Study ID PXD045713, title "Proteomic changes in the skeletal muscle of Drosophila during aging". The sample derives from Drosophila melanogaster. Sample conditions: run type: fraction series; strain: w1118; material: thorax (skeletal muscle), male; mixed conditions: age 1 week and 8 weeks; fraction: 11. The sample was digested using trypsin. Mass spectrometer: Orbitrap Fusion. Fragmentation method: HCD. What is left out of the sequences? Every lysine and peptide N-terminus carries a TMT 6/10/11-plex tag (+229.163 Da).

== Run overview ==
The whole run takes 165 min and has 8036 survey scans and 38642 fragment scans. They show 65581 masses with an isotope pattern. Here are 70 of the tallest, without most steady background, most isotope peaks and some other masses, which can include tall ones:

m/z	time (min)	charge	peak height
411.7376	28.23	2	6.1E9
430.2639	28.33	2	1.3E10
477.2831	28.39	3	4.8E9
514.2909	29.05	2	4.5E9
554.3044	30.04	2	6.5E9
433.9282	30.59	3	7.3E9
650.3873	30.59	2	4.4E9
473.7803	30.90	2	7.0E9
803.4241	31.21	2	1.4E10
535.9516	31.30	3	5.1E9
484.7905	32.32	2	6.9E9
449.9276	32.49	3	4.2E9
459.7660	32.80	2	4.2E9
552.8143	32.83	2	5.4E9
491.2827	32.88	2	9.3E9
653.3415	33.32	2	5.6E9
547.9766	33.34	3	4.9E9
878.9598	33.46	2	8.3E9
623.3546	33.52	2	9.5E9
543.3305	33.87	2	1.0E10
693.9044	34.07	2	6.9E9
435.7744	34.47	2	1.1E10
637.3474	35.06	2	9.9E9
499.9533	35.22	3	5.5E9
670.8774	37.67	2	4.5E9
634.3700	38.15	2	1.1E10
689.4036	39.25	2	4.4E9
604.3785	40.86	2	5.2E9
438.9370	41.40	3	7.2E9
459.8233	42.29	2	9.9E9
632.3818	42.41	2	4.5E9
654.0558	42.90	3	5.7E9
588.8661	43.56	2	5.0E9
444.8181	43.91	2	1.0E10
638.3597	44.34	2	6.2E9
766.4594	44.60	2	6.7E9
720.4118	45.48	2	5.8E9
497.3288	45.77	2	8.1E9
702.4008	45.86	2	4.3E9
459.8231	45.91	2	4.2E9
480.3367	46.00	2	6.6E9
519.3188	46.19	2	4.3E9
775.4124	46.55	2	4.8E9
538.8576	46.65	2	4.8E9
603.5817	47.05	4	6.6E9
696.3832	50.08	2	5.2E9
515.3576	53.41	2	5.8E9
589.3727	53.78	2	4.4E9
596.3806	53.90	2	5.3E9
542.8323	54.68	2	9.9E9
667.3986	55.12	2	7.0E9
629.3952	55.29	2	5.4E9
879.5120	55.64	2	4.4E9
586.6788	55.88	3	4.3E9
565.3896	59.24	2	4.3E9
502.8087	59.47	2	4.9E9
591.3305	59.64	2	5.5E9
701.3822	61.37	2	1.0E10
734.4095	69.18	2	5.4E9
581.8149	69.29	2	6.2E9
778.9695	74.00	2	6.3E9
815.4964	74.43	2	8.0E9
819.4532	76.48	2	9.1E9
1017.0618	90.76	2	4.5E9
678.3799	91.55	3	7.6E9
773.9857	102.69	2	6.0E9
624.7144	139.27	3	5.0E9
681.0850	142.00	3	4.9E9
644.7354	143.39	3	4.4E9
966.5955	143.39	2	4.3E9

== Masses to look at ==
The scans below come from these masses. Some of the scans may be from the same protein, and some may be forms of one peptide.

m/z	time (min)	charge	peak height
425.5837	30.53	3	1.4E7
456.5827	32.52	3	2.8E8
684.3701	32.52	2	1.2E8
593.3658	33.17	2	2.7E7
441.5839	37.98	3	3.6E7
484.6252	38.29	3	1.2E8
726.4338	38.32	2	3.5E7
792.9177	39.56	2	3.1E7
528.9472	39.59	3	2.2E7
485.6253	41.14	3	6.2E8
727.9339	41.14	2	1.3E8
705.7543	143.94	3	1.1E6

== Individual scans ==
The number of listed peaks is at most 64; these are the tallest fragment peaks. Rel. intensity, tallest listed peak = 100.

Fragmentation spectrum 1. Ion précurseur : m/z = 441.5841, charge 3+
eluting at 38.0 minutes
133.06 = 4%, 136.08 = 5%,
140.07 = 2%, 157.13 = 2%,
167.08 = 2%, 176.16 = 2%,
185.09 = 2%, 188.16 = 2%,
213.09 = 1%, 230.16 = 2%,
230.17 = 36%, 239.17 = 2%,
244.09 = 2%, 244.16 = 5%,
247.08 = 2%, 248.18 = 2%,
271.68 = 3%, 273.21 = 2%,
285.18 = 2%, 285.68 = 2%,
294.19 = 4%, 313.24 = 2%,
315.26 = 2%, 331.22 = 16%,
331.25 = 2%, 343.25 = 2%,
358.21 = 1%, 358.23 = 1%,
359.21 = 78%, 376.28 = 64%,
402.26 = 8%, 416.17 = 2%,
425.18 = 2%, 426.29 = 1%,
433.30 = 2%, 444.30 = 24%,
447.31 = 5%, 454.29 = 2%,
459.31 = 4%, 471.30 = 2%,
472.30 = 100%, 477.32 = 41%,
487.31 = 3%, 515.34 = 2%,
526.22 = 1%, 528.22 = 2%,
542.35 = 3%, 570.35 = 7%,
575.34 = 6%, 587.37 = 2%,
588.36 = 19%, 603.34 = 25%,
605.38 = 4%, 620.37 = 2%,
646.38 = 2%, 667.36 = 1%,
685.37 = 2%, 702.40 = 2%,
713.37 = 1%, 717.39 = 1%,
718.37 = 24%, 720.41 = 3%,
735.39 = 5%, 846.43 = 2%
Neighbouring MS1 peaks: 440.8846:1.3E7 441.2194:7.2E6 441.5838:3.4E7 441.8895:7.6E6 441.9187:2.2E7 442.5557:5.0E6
Possible sequences:
- ELMDQTK, 0.50
- EIMDQTK, 0.50
Peak identities, taking the likeliest candidate:
230.16,y(2)-H2O^2
230.17,cleaved tag
239.17,y(2)^2
244.09,int DQ
247.08,int MD
294.19,y(3)-H2O^2
331.22,a(1)
359.21,b(1)
376.28,y(1)
444.30,a(2)
454.29,b(2)-H2O
459.31,y(2)-H2O
472.30,b(2)
477.32,y(2)
575.34,a(3)
587.37,y(3)-H2O
588.36,y(3)-NH3
603.34,b(3)
605.38,y(3)
702.40,y(4)-H2O
718.37,b(4)
720.41,y(4)
846.43,b(5)

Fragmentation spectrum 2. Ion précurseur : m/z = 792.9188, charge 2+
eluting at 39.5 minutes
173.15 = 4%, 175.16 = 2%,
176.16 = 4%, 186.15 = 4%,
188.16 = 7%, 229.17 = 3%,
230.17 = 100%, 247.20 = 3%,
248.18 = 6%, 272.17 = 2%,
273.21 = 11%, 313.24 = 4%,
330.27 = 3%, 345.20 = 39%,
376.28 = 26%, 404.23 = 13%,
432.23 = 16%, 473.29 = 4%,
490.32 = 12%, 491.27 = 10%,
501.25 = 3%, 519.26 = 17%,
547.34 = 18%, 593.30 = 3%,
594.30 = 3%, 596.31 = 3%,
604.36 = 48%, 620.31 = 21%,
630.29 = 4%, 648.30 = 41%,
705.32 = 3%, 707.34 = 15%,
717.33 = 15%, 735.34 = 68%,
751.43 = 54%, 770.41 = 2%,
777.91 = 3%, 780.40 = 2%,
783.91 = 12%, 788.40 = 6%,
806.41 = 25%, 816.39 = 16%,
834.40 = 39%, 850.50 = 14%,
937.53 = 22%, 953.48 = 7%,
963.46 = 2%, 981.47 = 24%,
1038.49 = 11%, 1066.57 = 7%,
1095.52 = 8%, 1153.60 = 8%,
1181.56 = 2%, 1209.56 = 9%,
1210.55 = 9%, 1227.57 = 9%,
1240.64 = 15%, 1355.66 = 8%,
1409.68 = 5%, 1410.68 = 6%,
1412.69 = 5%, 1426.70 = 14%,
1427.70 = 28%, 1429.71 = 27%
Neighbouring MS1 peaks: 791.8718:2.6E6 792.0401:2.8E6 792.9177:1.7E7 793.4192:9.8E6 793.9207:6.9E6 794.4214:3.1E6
Possible sequences:
- DSSESVFGGNK, 0.99
Peak identities:
230.17,cleaved tag
345.20,b(1)
376.28,y(1)
404.23,a(2)
432.23,b(2)
473.29,y(2)-NH3
490.32,y(2)
491.27,a(3)
501.25,b(3)-H2O
519.26,b(3)
547.34,y(3)
604.36,y(4)
620.31,a(4)
630.29,b(4)-H2O
648.30,b(4)
707.34,a(5)
717.33,b(5)-H2O
735.34,b(5)
751.43,y(5)
783.91,precursor-H2O^2
806.41,a(6)
816.39,b(6)-H2O
834.40,b(6)
850.50,y(6)
937.53,y(7)
953.48,a(7)
963.46,b(7)-H2O
981.47,b(7)
1038.49,b(8)
1066.57,y(8)
1095.52,b(9)
1153.60,y(9)
1181.56,a(10)
1209.56,b(10)
1240.64,y(10)

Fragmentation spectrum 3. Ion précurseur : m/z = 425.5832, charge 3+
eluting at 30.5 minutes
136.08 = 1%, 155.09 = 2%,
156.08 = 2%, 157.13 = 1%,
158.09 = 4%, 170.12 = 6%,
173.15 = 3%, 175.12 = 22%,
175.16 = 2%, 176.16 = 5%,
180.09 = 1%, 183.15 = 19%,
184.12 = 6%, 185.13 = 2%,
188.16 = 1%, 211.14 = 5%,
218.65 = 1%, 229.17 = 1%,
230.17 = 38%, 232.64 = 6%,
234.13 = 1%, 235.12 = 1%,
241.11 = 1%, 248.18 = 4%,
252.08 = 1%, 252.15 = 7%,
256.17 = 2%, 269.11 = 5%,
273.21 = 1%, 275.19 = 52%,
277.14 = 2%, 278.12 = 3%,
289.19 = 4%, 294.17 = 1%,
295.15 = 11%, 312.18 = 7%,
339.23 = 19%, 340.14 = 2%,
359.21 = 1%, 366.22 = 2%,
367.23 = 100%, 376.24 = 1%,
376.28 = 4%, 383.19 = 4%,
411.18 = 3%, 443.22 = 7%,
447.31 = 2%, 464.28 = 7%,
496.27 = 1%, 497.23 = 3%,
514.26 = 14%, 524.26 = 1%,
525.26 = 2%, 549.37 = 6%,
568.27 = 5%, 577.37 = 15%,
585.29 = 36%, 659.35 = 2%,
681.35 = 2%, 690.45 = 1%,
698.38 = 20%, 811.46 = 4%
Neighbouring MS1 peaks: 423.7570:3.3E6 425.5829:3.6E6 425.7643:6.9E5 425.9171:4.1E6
Possible sequences:
- HPLIAAMHR, 0.99
Peak identities:
157.13,int IA-CO
158.09,y(1)-NH3
175.12,y(1)
183.15,int PL-CO
184.12,b(1)^2
185.13,int IA
211.14,int PL
230.17,cleaved tag
232.64,b(2)^2
241.11,int MH-CO
256.17,int IAA
269.11,int MH
289.19,b(3)^2
294.17,y(2)-H2O
295.15,y(2)-NH3
312.18,y(2)
339.23,a(1)
340.14,int AMH
367.23,b(1)
411.18,int AAMH
443.22,y(3)
464.28,b(2)
497.23,y(4)-NH3
514.26,y(4)
549.37,a(3)
568.27,y(5)-NH3
577.37,b(3)
585.29,y(5)
681.35,y(6)-NH3
690.45,b(4)
698.38,y(6)
811.46,y(7)

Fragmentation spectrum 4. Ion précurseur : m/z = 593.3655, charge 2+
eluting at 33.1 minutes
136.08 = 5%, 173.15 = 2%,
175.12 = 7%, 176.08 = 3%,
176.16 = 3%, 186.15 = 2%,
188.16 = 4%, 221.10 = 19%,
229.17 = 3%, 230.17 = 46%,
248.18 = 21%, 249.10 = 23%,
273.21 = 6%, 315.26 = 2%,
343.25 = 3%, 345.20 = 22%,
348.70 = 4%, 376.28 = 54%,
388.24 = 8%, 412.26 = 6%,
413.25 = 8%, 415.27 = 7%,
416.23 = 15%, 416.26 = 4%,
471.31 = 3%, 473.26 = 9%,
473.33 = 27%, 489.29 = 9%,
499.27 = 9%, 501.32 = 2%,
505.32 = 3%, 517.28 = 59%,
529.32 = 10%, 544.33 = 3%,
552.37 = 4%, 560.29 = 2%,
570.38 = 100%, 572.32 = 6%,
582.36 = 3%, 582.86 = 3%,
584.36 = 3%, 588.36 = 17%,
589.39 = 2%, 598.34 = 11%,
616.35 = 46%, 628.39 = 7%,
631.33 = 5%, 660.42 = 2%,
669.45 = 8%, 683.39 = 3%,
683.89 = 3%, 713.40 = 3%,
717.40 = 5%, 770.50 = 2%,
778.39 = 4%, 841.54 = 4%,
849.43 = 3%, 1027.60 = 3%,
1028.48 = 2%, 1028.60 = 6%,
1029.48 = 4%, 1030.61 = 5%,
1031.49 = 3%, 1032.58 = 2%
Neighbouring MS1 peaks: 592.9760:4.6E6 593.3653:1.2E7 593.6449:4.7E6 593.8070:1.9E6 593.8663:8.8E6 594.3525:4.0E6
Possible sequences:
- DATVPPK, 0.99
Peak identities:
230.17,cleaved tag
345.20,b(1)
376.28,y(1)
388.24,a(2)
416.23,b(2)
473.33,y(2)
489.29,a(3)
499.27,b(3)-H2O
517.28,b(3)
552.37,y(3)-H2O
570.38,y(3)
584.36,precursor-H2O^2
588.36,a(4)
598.34,b(4)-H2O
616.35,b(4)
669.45,y(4)
713.40,b(5)
770.50,y(5)
841.54,y(6)

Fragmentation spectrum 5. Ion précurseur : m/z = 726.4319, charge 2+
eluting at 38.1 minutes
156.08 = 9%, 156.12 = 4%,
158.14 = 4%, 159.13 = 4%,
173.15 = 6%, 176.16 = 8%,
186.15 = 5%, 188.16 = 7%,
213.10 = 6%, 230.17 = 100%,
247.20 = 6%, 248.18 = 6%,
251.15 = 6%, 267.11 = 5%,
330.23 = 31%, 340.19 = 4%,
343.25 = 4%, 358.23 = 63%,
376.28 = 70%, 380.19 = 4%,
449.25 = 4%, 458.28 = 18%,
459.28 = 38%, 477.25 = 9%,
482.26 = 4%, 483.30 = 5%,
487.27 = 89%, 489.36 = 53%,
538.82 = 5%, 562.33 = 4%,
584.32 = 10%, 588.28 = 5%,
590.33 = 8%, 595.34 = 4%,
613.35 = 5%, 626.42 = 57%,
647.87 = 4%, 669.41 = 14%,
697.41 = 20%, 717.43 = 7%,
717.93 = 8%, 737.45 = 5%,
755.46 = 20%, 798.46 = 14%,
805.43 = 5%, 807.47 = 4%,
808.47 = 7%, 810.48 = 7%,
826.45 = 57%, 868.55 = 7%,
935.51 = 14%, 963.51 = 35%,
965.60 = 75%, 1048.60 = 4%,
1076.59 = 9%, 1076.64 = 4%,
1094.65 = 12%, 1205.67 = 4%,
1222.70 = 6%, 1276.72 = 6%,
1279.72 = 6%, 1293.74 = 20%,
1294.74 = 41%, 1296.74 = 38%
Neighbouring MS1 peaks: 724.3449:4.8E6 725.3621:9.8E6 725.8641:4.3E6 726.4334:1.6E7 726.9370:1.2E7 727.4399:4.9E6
Possible sequences:
- QEPLEHLK, 0.99
Peak identities:
230.17,cleaved tag
251.15,int HL
267.11,int EH
330.23,a(1)
340.19,int EPL
358.23,b(1)
376.28,y(1)
380.19,int LEH
459.28,a(2)
477.25,int PLEH
482.26,b(6)^2
483.30,y(6)^2
487.27,b(2)
489.36,y(2)
538.82,y(7)-H2O^2
584.32,b(3)
590.33,int PLEHL
626.42,y(3)
669.41,a(4)
697.41,b(4)
717.43,precursor-H2O^2
717.93,precursor-NH3^2
737.45,y(4)-H2O
755.46,y(4)
798.46,a(5)
826.45,b(5)
868.55,y(5)
935.51,a(6)
963.51,b(6)
965.60,y(6)
1048.60,a(7)
1076.59,b(7)
1076.64,y(7)-H2O
1094.65,y(7)

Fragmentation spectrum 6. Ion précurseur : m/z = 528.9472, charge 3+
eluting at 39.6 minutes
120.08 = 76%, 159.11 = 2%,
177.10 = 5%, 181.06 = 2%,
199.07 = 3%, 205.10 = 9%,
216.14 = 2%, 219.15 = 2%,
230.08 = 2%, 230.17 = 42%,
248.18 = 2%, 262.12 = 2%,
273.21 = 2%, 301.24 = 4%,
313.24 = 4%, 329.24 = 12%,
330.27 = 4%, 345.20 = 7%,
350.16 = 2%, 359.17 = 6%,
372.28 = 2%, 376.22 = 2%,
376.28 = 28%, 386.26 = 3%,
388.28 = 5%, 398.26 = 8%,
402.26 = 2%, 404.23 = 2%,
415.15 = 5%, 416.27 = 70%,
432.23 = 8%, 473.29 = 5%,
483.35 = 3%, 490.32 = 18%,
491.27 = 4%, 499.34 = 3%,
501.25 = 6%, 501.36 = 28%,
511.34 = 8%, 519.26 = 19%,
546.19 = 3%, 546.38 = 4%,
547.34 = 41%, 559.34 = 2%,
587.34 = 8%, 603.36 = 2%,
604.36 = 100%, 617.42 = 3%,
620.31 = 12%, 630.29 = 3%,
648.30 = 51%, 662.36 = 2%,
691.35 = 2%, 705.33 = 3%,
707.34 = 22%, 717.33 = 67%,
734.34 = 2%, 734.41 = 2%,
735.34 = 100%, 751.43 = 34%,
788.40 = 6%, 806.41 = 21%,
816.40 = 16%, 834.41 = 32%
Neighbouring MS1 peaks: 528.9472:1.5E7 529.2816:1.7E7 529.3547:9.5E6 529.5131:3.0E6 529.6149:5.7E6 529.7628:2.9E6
Same neutral mass as scan 2, in a different charge state and at about the same time. Shared peaks include scan 2's b(4), b(5), b(6), y(1), y(2), y(3), y(4) and y(5).
Possible sequences:
- DSSESVFGGNK, 0.99
Peak identities:
120.08,imm(F)
177.10,int FG-CO
205.10,int FG
230.17,cleaved tag
262.12,int FGG
345.20,b(1)
376.22,y(5)^2
376.28,y(1)
404.23,a(2)
432.23,b(2)
473.29,y(2)-NH3
490.32,y(2)
491.27,a(3)
501.25,b(3)-H2O
519.26,b(3)
547.34,y(3)
587.34,y(4)-NH3
604.36,y(4)
620.31,a(4)
630.29,b(4)-H2O
648.30,b(4)
707.34,a(5)
717.33,b(5)-H2O
734.41,y(5)-NH3
735.34,b(5)
751.43,y(5)
806.41,a(6)
816.40,b(6)-H2O
834.41,b(6)

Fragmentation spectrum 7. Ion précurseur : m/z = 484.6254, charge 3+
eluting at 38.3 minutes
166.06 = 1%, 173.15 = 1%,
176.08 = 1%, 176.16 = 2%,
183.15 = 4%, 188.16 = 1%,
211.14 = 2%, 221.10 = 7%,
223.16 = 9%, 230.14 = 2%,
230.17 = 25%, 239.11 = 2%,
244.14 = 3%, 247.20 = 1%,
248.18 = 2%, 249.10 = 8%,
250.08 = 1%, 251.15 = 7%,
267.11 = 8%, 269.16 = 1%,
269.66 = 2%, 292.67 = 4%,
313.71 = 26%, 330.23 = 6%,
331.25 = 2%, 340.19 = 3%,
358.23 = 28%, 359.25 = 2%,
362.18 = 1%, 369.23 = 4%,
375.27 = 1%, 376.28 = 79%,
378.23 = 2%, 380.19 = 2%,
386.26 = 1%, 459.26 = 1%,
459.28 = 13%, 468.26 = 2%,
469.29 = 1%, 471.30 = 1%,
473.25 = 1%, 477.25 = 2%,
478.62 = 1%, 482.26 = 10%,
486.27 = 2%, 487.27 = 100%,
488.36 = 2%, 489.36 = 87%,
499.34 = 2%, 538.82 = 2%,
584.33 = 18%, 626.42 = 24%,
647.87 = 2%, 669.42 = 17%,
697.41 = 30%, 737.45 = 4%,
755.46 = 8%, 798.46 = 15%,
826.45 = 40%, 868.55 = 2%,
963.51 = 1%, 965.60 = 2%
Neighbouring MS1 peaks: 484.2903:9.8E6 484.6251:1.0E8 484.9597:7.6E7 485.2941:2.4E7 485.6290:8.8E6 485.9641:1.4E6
Same neutral mass as scan 5, in a different charge state and at about the same time. The peaks in common include scan 5's b(6), b(6)^2, y(1), y(2), y(3), y(4), y(5) and y(6).
Possible sequences:
- QEPLEHLK, 0.99
Peak identities:
183.15,int PL-CO
211.14,int PL
223.16,int HL-CO
230.17,cleaved tag
239.11,int EH-CO
249.10,int EH-H2O
251.15,int HL
267.11,int EH
313.71,y(3)^2
330.23,a(1)
340.19,int EPL
358.23,b(1)
359.25,y(1)-NH3
362.18,int LEH-H2O
369.23,y(4)-H2O^2
376.28,y(1)
378.23,y(4)^2
380.19,int LEH
459.28,a(2)
473.25,b(6)-H2O^2
477.25,int PLEH
478.62,precursor-H2O^3
482.26,b(6)^2
487.27,b(2)
489.36,y(2)
538.82,y(7)-H2O^2
584.33,b(3)
626.42,y(3)
669.42,a(4)
697.41,b(4)
737.45,y(4)-H2O
755.46,y(4)
798.46,a(5)
826.45,b(5)
868.55,y(5)
963.51,b(6)
965.60,y(6)

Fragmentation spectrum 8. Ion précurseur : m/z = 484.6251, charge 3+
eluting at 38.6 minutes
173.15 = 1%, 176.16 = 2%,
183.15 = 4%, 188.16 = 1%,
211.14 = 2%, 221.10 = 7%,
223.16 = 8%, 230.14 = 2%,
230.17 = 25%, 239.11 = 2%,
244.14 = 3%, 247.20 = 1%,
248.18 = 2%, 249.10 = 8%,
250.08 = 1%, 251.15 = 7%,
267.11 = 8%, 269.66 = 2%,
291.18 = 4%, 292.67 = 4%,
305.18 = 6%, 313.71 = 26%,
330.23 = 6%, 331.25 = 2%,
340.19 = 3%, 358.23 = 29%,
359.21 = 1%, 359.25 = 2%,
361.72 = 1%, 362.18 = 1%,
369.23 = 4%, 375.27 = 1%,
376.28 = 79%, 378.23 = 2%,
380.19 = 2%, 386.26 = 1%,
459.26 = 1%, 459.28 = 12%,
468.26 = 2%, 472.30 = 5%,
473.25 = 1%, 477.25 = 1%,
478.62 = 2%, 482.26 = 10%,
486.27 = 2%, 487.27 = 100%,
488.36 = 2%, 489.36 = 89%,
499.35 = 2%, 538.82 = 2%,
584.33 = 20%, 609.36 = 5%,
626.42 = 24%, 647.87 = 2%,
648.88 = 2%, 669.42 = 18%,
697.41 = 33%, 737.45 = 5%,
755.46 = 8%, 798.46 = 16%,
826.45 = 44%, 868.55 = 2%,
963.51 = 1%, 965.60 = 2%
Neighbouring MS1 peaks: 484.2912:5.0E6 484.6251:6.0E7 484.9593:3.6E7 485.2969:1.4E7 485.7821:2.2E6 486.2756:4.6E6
Same precursor as scan 7 and at about the same time. Recurring here: scan 7's y(1), y(2), y(3), y(3)^2, y(4), y(4)^2, y(5) and y(6).
Possible sequences:
- QEPLEHLK, 0.99
Peak identities:
183.15,int PL-CO
211.14,int PL
223.16,int HL-CO
230.17,cleaved tag
239.11,int EH-CO
249.10,int EH-H2O
251.15,int HL
267.11,int EH
313.71,y(3)^2
330.23,a(1)
340.19,int EPL
358.23,b(1)
359.25,y(1)-NH3
362.18,int LEH-H2O
369.23,y(4)-H2O^2
376.28,y(1)
378.23,y(4)^2
380.19,int LEH
459.28,a(2)
473.25,b(6)-H2O^2
477.25,int PLEH
478.62,precursor-H2O^3
482.26,b(6)^2
487.27,b(2)
489.36,y(2)
538.82,y(7)-H2O^2
584.33,b(3)
626.42,y(3)
669.42,a(4)
697.41,b(4)
737.45,y(4)-H2O
755.46,y(4)
798.46,a(5)
826.45,b(5)
868.55,y(5)
963.51,b(6)
965.60,y(6)

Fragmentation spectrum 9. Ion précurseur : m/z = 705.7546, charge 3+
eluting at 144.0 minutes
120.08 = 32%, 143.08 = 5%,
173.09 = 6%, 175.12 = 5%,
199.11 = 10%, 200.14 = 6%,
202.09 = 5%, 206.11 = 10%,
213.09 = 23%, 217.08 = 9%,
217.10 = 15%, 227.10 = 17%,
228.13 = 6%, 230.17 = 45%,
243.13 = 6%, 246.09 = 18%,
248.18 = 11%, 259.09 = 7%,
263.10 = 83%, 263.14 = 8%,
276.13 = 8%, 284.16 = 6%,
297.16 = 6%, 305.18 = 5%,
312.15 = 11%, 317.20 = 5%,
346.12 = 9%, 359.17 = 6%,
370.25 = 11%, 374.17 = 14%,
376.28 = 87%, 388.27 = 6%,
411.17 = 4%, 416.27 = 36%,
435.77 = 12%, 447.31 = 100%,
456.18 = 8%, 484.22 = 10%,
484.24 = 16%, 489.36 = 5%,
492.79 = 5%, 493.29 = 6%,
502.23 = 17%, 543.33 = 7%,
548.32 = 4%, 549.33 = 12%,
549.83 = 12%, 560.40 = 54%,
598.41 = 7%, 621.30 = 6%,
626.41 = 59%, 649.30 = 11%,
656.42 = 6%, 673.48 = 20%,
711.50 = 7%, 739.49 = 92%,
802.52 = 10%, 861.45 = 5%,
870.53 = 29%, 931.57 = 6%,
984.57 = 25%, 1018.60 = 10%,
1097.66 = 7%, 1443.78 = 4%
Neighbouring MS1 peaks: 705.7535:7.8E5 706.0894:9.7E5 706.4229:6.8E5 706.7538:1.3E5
Possible sequences:
- SVPLLMNLSEELLAK, 0.99
Peak identities:
200.14,int NL-CO
217.08,int SE
228.13,int NL
230.17,cleaved tag
243.13,int EL
246.09,int MN
259.09,int EE
317.20,b(1)
346.12,int SEE
359.17,int LMN
376.28,y(1)
388.27,a(2)
416.27,b(2)
447.31,y(2)
560.40,y(3)
598.41,a(4)
626.41,b(4)
673.48,y(4)
711.50,a(5)
739.49,b(5)
802.52,y(5)
870.53,b(6)
931.57,y(6)
984.57,b(7)
1018.60,y(7)
1097.66,b(8)

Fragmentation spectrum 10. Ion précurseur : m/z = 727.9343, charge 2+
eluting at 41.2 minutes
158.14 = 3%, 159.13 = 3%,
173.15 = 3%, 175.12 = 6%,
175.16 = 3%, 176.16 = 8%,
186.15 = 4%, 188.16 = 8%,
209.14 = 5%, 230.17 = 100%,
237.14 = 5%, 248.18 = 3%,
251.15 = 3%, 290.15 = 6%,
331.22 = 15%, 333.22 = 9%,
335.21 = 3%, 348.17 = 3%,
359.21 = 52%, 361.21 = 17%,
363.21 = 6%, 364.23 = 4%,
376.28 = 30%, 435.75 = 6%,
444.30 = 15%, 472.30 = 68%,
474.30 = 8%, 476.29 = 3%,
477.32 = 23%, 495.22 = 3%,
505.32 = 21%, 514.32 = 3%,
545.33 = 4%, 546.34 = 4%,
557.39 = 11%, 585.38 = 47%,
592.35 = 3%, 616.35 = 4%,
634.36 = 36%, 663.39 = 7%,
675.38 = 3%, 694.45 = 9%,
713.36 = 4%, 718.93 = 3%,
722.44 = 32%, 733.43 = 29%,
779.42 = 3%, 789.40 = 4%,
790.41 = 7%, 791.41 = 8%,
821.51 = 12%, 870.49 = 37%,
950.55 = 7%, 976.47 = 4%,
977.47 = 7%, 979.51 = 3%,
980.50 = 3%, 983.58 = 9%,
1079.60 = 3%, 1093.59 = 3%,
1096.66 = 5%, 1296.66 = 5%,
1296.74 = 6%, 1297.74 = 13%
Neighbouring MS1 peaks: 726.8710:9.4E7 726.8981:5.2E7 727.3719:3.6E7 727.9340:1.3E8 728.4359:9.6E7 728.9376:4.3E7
Possible sequences:
- ELIHVEEK, 0.99
Peak identities:
209.14,int HV-CO
230.17,cleaved tag
237.14,int HV
251.15,int IH
331.22,a(1)
359.21,b(1)
364.23,int LIH
376.28,y(1)
435.75,y(5)^2
444.30,a(2)
472.30,b(2)
495.22,int HVEE
505.32,y(2)
557.39,a(3)
585.38,b(3)
616.35,y(3)-H2O
634.36,y(3)
694.45,a(4)
718.93,precursor-H2O^2
722.44,b(4)
733.43,y(4)
821.51,b(5)
870.49,y(5)
950.55,b(6)
983.58,y(6)
1079.60,b(7)
1096.66,y(7)
Apparently also in the isolation window: MLAEDADTK/2 at m/z 726.40, with b(2) 474.30, y(2) 477.32, b(3) 545.33, y(3) 592.35, y(4) 663.39, b(5) 789.40

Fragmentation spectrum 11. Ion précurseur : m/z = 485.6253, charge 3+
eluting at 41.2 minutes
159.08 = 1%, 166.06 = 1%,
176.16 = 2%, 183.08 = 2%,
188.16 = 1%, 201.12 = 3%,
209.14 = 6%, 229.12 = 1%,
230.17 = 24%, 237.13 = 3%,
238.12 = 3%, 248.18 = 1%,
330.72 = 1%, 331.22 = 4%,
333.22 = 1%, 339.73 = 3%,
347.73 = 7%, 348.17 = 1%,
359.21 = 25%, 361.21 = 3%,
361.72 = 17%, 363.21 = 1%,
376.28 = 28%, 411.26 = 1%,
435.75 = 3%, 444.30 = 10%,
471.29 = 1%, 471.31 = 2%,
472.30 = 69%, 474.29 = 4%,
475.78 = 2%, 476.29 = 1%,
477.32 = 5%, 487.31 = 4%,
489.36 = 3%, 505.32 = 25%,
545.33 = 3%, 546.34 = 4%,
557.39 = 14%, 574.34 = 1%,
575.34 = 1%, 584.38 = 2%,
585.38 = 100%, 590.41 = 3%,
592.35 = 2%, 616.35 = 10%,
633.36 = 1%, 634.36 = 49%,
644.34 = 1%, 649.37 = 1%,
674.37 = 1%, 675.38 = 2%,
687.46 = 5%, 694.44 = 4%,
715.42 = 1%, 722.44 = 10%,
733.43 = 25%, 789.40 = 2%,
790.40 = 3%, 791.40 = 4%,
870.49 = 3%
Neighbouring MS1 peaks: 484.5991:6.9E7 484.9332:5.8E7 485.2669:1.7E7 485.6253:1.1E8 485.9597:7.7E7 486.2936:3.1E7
Same neutral mass as scan 10, at another charge and at about the same time. Recurring here: scan 10's b(3), b(4), y(1), y(2), y(3), y(4), y(5) and y(5)^2.
Possible sequences:
- ELIHVEEK, 0.99
Peak identities:
201.12,int VE-CO
209.14,int HV-CO
229.12,int VE
230.17,cleaved tag
237.13,int HV
331.22,a(1)
359.21,b(1)
361.72,b(4)^2
376.28,y(1)
411.26,b(5)^2
435.75,y(5)^2
444.30,a(2)
472.30,b(2)
475.78,b(6)^2
487.31,y(2)-H2O
505.32,y(2)
557.39,a(3)
585.38,b(3)
616.35,y(3)-H2O
634.36,y(3)
694.44,a(4)
715.42,y(4)-H2O
722.44,b(4)
733.43,y(4)
870.49,y(5)

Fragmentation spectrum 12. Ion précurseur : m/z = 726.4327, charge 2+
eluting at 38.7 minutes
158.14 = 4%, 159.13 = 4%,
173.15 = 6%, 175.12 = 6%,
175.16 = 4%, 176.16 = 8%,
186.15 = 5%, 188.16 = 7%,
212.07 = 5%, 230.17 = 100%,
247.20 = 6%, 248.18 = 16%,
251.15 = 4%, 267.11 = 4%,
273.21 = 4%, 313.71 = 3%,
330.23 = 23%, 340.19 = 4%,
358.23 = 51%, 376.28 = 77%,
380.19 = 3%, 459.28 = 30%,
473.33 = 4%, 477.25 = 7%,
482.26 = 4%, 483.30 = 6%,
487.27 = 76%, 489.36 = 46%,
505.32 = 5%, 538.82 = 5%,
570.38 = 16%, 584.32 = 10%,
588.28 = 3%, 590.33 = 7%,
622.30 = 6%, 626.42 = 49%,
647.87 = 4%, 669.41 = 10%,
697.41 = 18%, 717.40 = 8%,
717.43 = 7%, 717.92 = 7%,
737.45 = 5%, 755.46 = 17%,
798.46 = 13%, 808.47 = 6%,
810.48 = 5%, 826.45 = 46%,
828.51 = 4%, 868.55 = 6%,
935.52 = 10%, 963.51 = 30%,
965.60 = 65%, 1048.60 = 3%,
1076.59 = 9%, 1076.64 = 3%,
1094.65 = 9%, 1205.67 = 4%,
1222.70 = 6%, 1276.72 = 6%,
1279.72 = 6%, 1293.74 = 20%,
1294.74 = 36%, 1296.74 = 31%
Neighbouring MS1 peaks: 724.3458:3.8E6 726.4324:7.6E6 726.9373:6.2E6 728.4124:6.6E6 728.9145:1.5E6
Same precursor as scan 5. Recurring here: that scan's y(1), y(2), y(3), y(4), y(5), y(6), y(6)^2 and y(7).
Possible sequences:
- QEPLEHLK, 0.99
Peak identities:
230.17,cleaved tag
251.15,int HL
267.11,int EH
330.23,a(1)
340.19,int EPL
358.23,b(1)
376.28,y(1)
380.19,int LEH
459.28,a(2)
477.25,int PLEH
482.26,b(6)^2
483.30,y(6)^2
487.27,b(2)
489.36,y(2)
538.82,y(7)-H2O^2
584.32,b(3)
590.33,int PLEHL
626.42,y(3)
669.41,a(4)
697.41,b(4)
717.43,precursor-H2O^2
717.92,precursor-NH3^2
737.45,y(4)-H2O
755.46,y(4)
798.46,a(5)
826.45,b(5)
868.55,y(5)
935.52,a(6)
963.51,b(6)
965.60,y(6)
1048.60,a(7)
1076.59,b(7)
1076.64,y(7)-H2O
1094.65,y(7)

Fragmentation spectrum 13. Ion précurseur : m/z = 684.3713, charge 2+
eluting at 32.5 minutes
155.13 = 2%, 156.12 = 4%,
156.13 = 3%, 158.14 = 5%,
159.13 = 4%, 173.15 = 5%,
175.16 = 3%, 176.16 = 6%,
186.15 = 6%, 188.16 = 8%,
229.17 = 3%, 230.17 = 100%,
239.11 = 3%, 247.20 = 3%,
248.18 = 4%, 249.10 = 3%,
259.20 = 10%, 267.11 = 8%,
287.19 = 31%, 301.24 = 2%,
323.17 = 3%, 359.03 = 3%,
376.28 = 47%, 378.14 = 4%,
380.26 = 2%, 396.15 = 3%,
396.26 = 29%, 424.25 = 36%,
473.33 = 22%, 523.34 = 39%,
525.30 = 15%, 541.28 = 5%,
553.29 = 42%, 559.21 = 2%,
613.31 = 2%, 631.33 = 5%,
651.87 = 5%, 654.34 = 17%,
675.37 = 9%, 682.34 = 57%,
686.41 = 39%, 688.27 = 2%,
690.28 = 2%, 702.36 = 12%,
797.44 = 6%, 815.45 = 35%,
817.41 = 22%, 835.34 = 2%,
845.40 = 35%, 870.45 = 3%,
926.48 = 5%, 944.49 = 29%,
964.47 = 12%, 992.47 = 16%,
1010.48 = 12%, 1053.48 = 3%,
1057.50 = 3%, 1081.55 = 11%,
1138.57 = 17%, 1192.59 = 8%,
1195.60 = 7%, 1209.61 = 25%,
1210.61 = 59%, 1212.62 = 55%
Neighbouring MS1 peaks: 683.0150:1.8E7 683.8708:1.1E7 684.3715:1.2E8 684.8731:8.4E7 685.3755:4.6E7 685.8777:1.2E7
Possible sequences:
- GHEEYFK, 0.99
Peak identities:
230.17,cleaved tag
239.11,int HE-CO
249.10,int HE-H2O
259.20,a(1)
267.11,int HE
287.19,b(1)
376.28,y(1)
378.14,int HEE-H2O
396.15,int HEE
396.26,a(2)
424.25,b(2)
523.34,y(2)
525.30,a(3)
541.28,y(6)^2
553.29,b(3)
559.21,int HEEY
654.34,a(4)
675.37,precursor-H2O^2
682.34,b(4)
686.41,y(3)
797.44,y(4)-H2O
815.45,y(4)
817.41,a(5)
845.40,b(5)
926.48,y(5)-H2O
944.49,y(5)
964.47,a(6)
992.47,b(6)
1081.55,y(6)

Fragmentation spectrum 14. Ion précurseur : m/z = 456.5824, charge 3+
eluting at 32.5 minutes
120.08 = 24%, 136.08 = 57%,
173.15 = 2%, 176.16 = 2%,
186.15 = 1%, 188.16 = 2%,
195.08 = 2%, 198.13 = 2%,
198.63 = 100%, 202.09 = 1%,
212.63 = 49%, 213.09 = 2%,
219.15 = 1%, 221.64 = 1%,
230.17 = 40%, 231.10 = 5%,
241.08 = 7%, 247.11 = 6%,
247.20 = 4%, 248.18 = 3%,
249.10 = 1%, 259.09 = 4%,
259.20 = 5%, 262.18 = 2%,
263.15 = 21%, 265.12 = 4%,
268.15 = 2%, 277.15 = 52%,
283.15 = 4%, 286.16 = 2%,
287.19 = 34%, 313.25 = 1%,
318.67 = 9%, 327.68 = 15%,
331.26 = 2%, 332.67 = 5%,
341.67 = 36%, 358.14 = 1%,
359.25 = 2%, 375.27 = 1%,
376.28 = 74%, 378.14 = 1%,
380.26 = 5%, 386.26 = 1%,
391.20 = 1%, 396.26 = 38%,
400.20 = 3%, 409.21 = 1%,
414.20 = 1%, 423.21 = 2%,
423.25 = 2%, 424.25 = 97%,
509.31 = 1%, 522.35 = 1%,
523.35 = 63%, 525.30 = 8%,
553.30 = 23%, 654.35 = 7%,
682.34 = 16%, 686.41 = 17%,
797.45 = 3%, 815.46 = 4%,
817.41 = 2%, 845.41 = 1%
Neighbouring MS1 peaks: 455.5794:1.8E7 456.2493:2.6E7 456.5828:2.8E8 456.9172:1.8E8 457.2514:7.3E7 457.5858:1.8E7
The same neutral mass as scan 13, at another charge and at about the same time. Shared peaks include that scan's b(2), b(3), b(4), b(5), y(1), y(2), y(3) and y(4).
Possible sequences:
- GHEEYFK, 0.99
Peak identities:
120.08,imm(F)
136.08,imm(Y)
212.63,b(2)^2
230.17,cleaved tag
231.10,int EE-CO
241.08,int EE-H2O
259.09,int EE
259.20,a(1)
262.18,y(2)^2
268.15,b(3)-H2O^2
277.15,b(3)^2
287.19,b(1)
332.67,b(4)-H2O^2
341.67,b(4)^2
359.25,y(1)-NH3
376.28,y(1)
396.26,a(2)
414.20,b(5)-H2O^2
423.21,b(5)^2
424.25,b(2)
523.35,y(2)
525.30,a(3)
553.30,b(3)
654.35,a(4)
682.34,b(4)
686.41,y(3)
797.45,y(4)-H2O
815.46,y(4)
817.41,a(5)
845.41,b(5)

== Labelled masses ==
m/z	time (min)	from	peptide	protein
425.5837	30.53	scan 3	HPLIAAMHR	Nup358
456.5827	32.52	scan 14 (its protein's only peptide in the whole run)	GHEEYFK	LD44267p (Q9VI53) (rests on one peptide)
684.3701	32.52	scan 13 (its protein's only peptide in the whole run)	GHEEYFK	LD44267p (Q9VI53) (rests on one peptide)
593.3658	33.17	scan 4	DATVPPK	Nup358
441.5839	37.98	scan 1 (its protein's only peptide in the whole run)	ELMDQTK (I or L uncertain)	PEK (rests on one peptide)
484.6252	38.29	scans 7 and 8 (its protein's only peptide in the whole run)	QEPLEHLK	GEO05126p1 (Q7K188) (rests on one peptide)
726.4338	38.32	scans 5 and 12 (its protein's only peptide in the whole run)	QEPLEHLK	GEO05126p1 (Q7K188) (rests on one peptide)
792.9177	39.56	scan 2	DSSESVFGGNK	Nup358
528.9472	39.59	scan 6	DSSESVFGGNK	Nup358
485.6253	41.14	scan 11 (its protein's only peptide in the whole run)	ELIHVEEK	Map205 (rests on one peptide)
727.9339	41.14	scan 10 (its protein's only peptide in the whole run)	ELIHVEEK	Map205 (rests on one peptide)
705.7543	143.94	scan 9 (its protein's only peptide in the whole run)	SVPLLMNLSEELLAK	Pkg21D (rests on one peptide)

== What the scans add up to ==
- Scans 2, 3, 4 and 6: 3 peptides of E3 SUMO-protein ligase RanBP2 (Nup358, A0A0B4K7J2). These scans cover residues 786-794, 1798-1804 and 2326-2336 of its 2718 residues.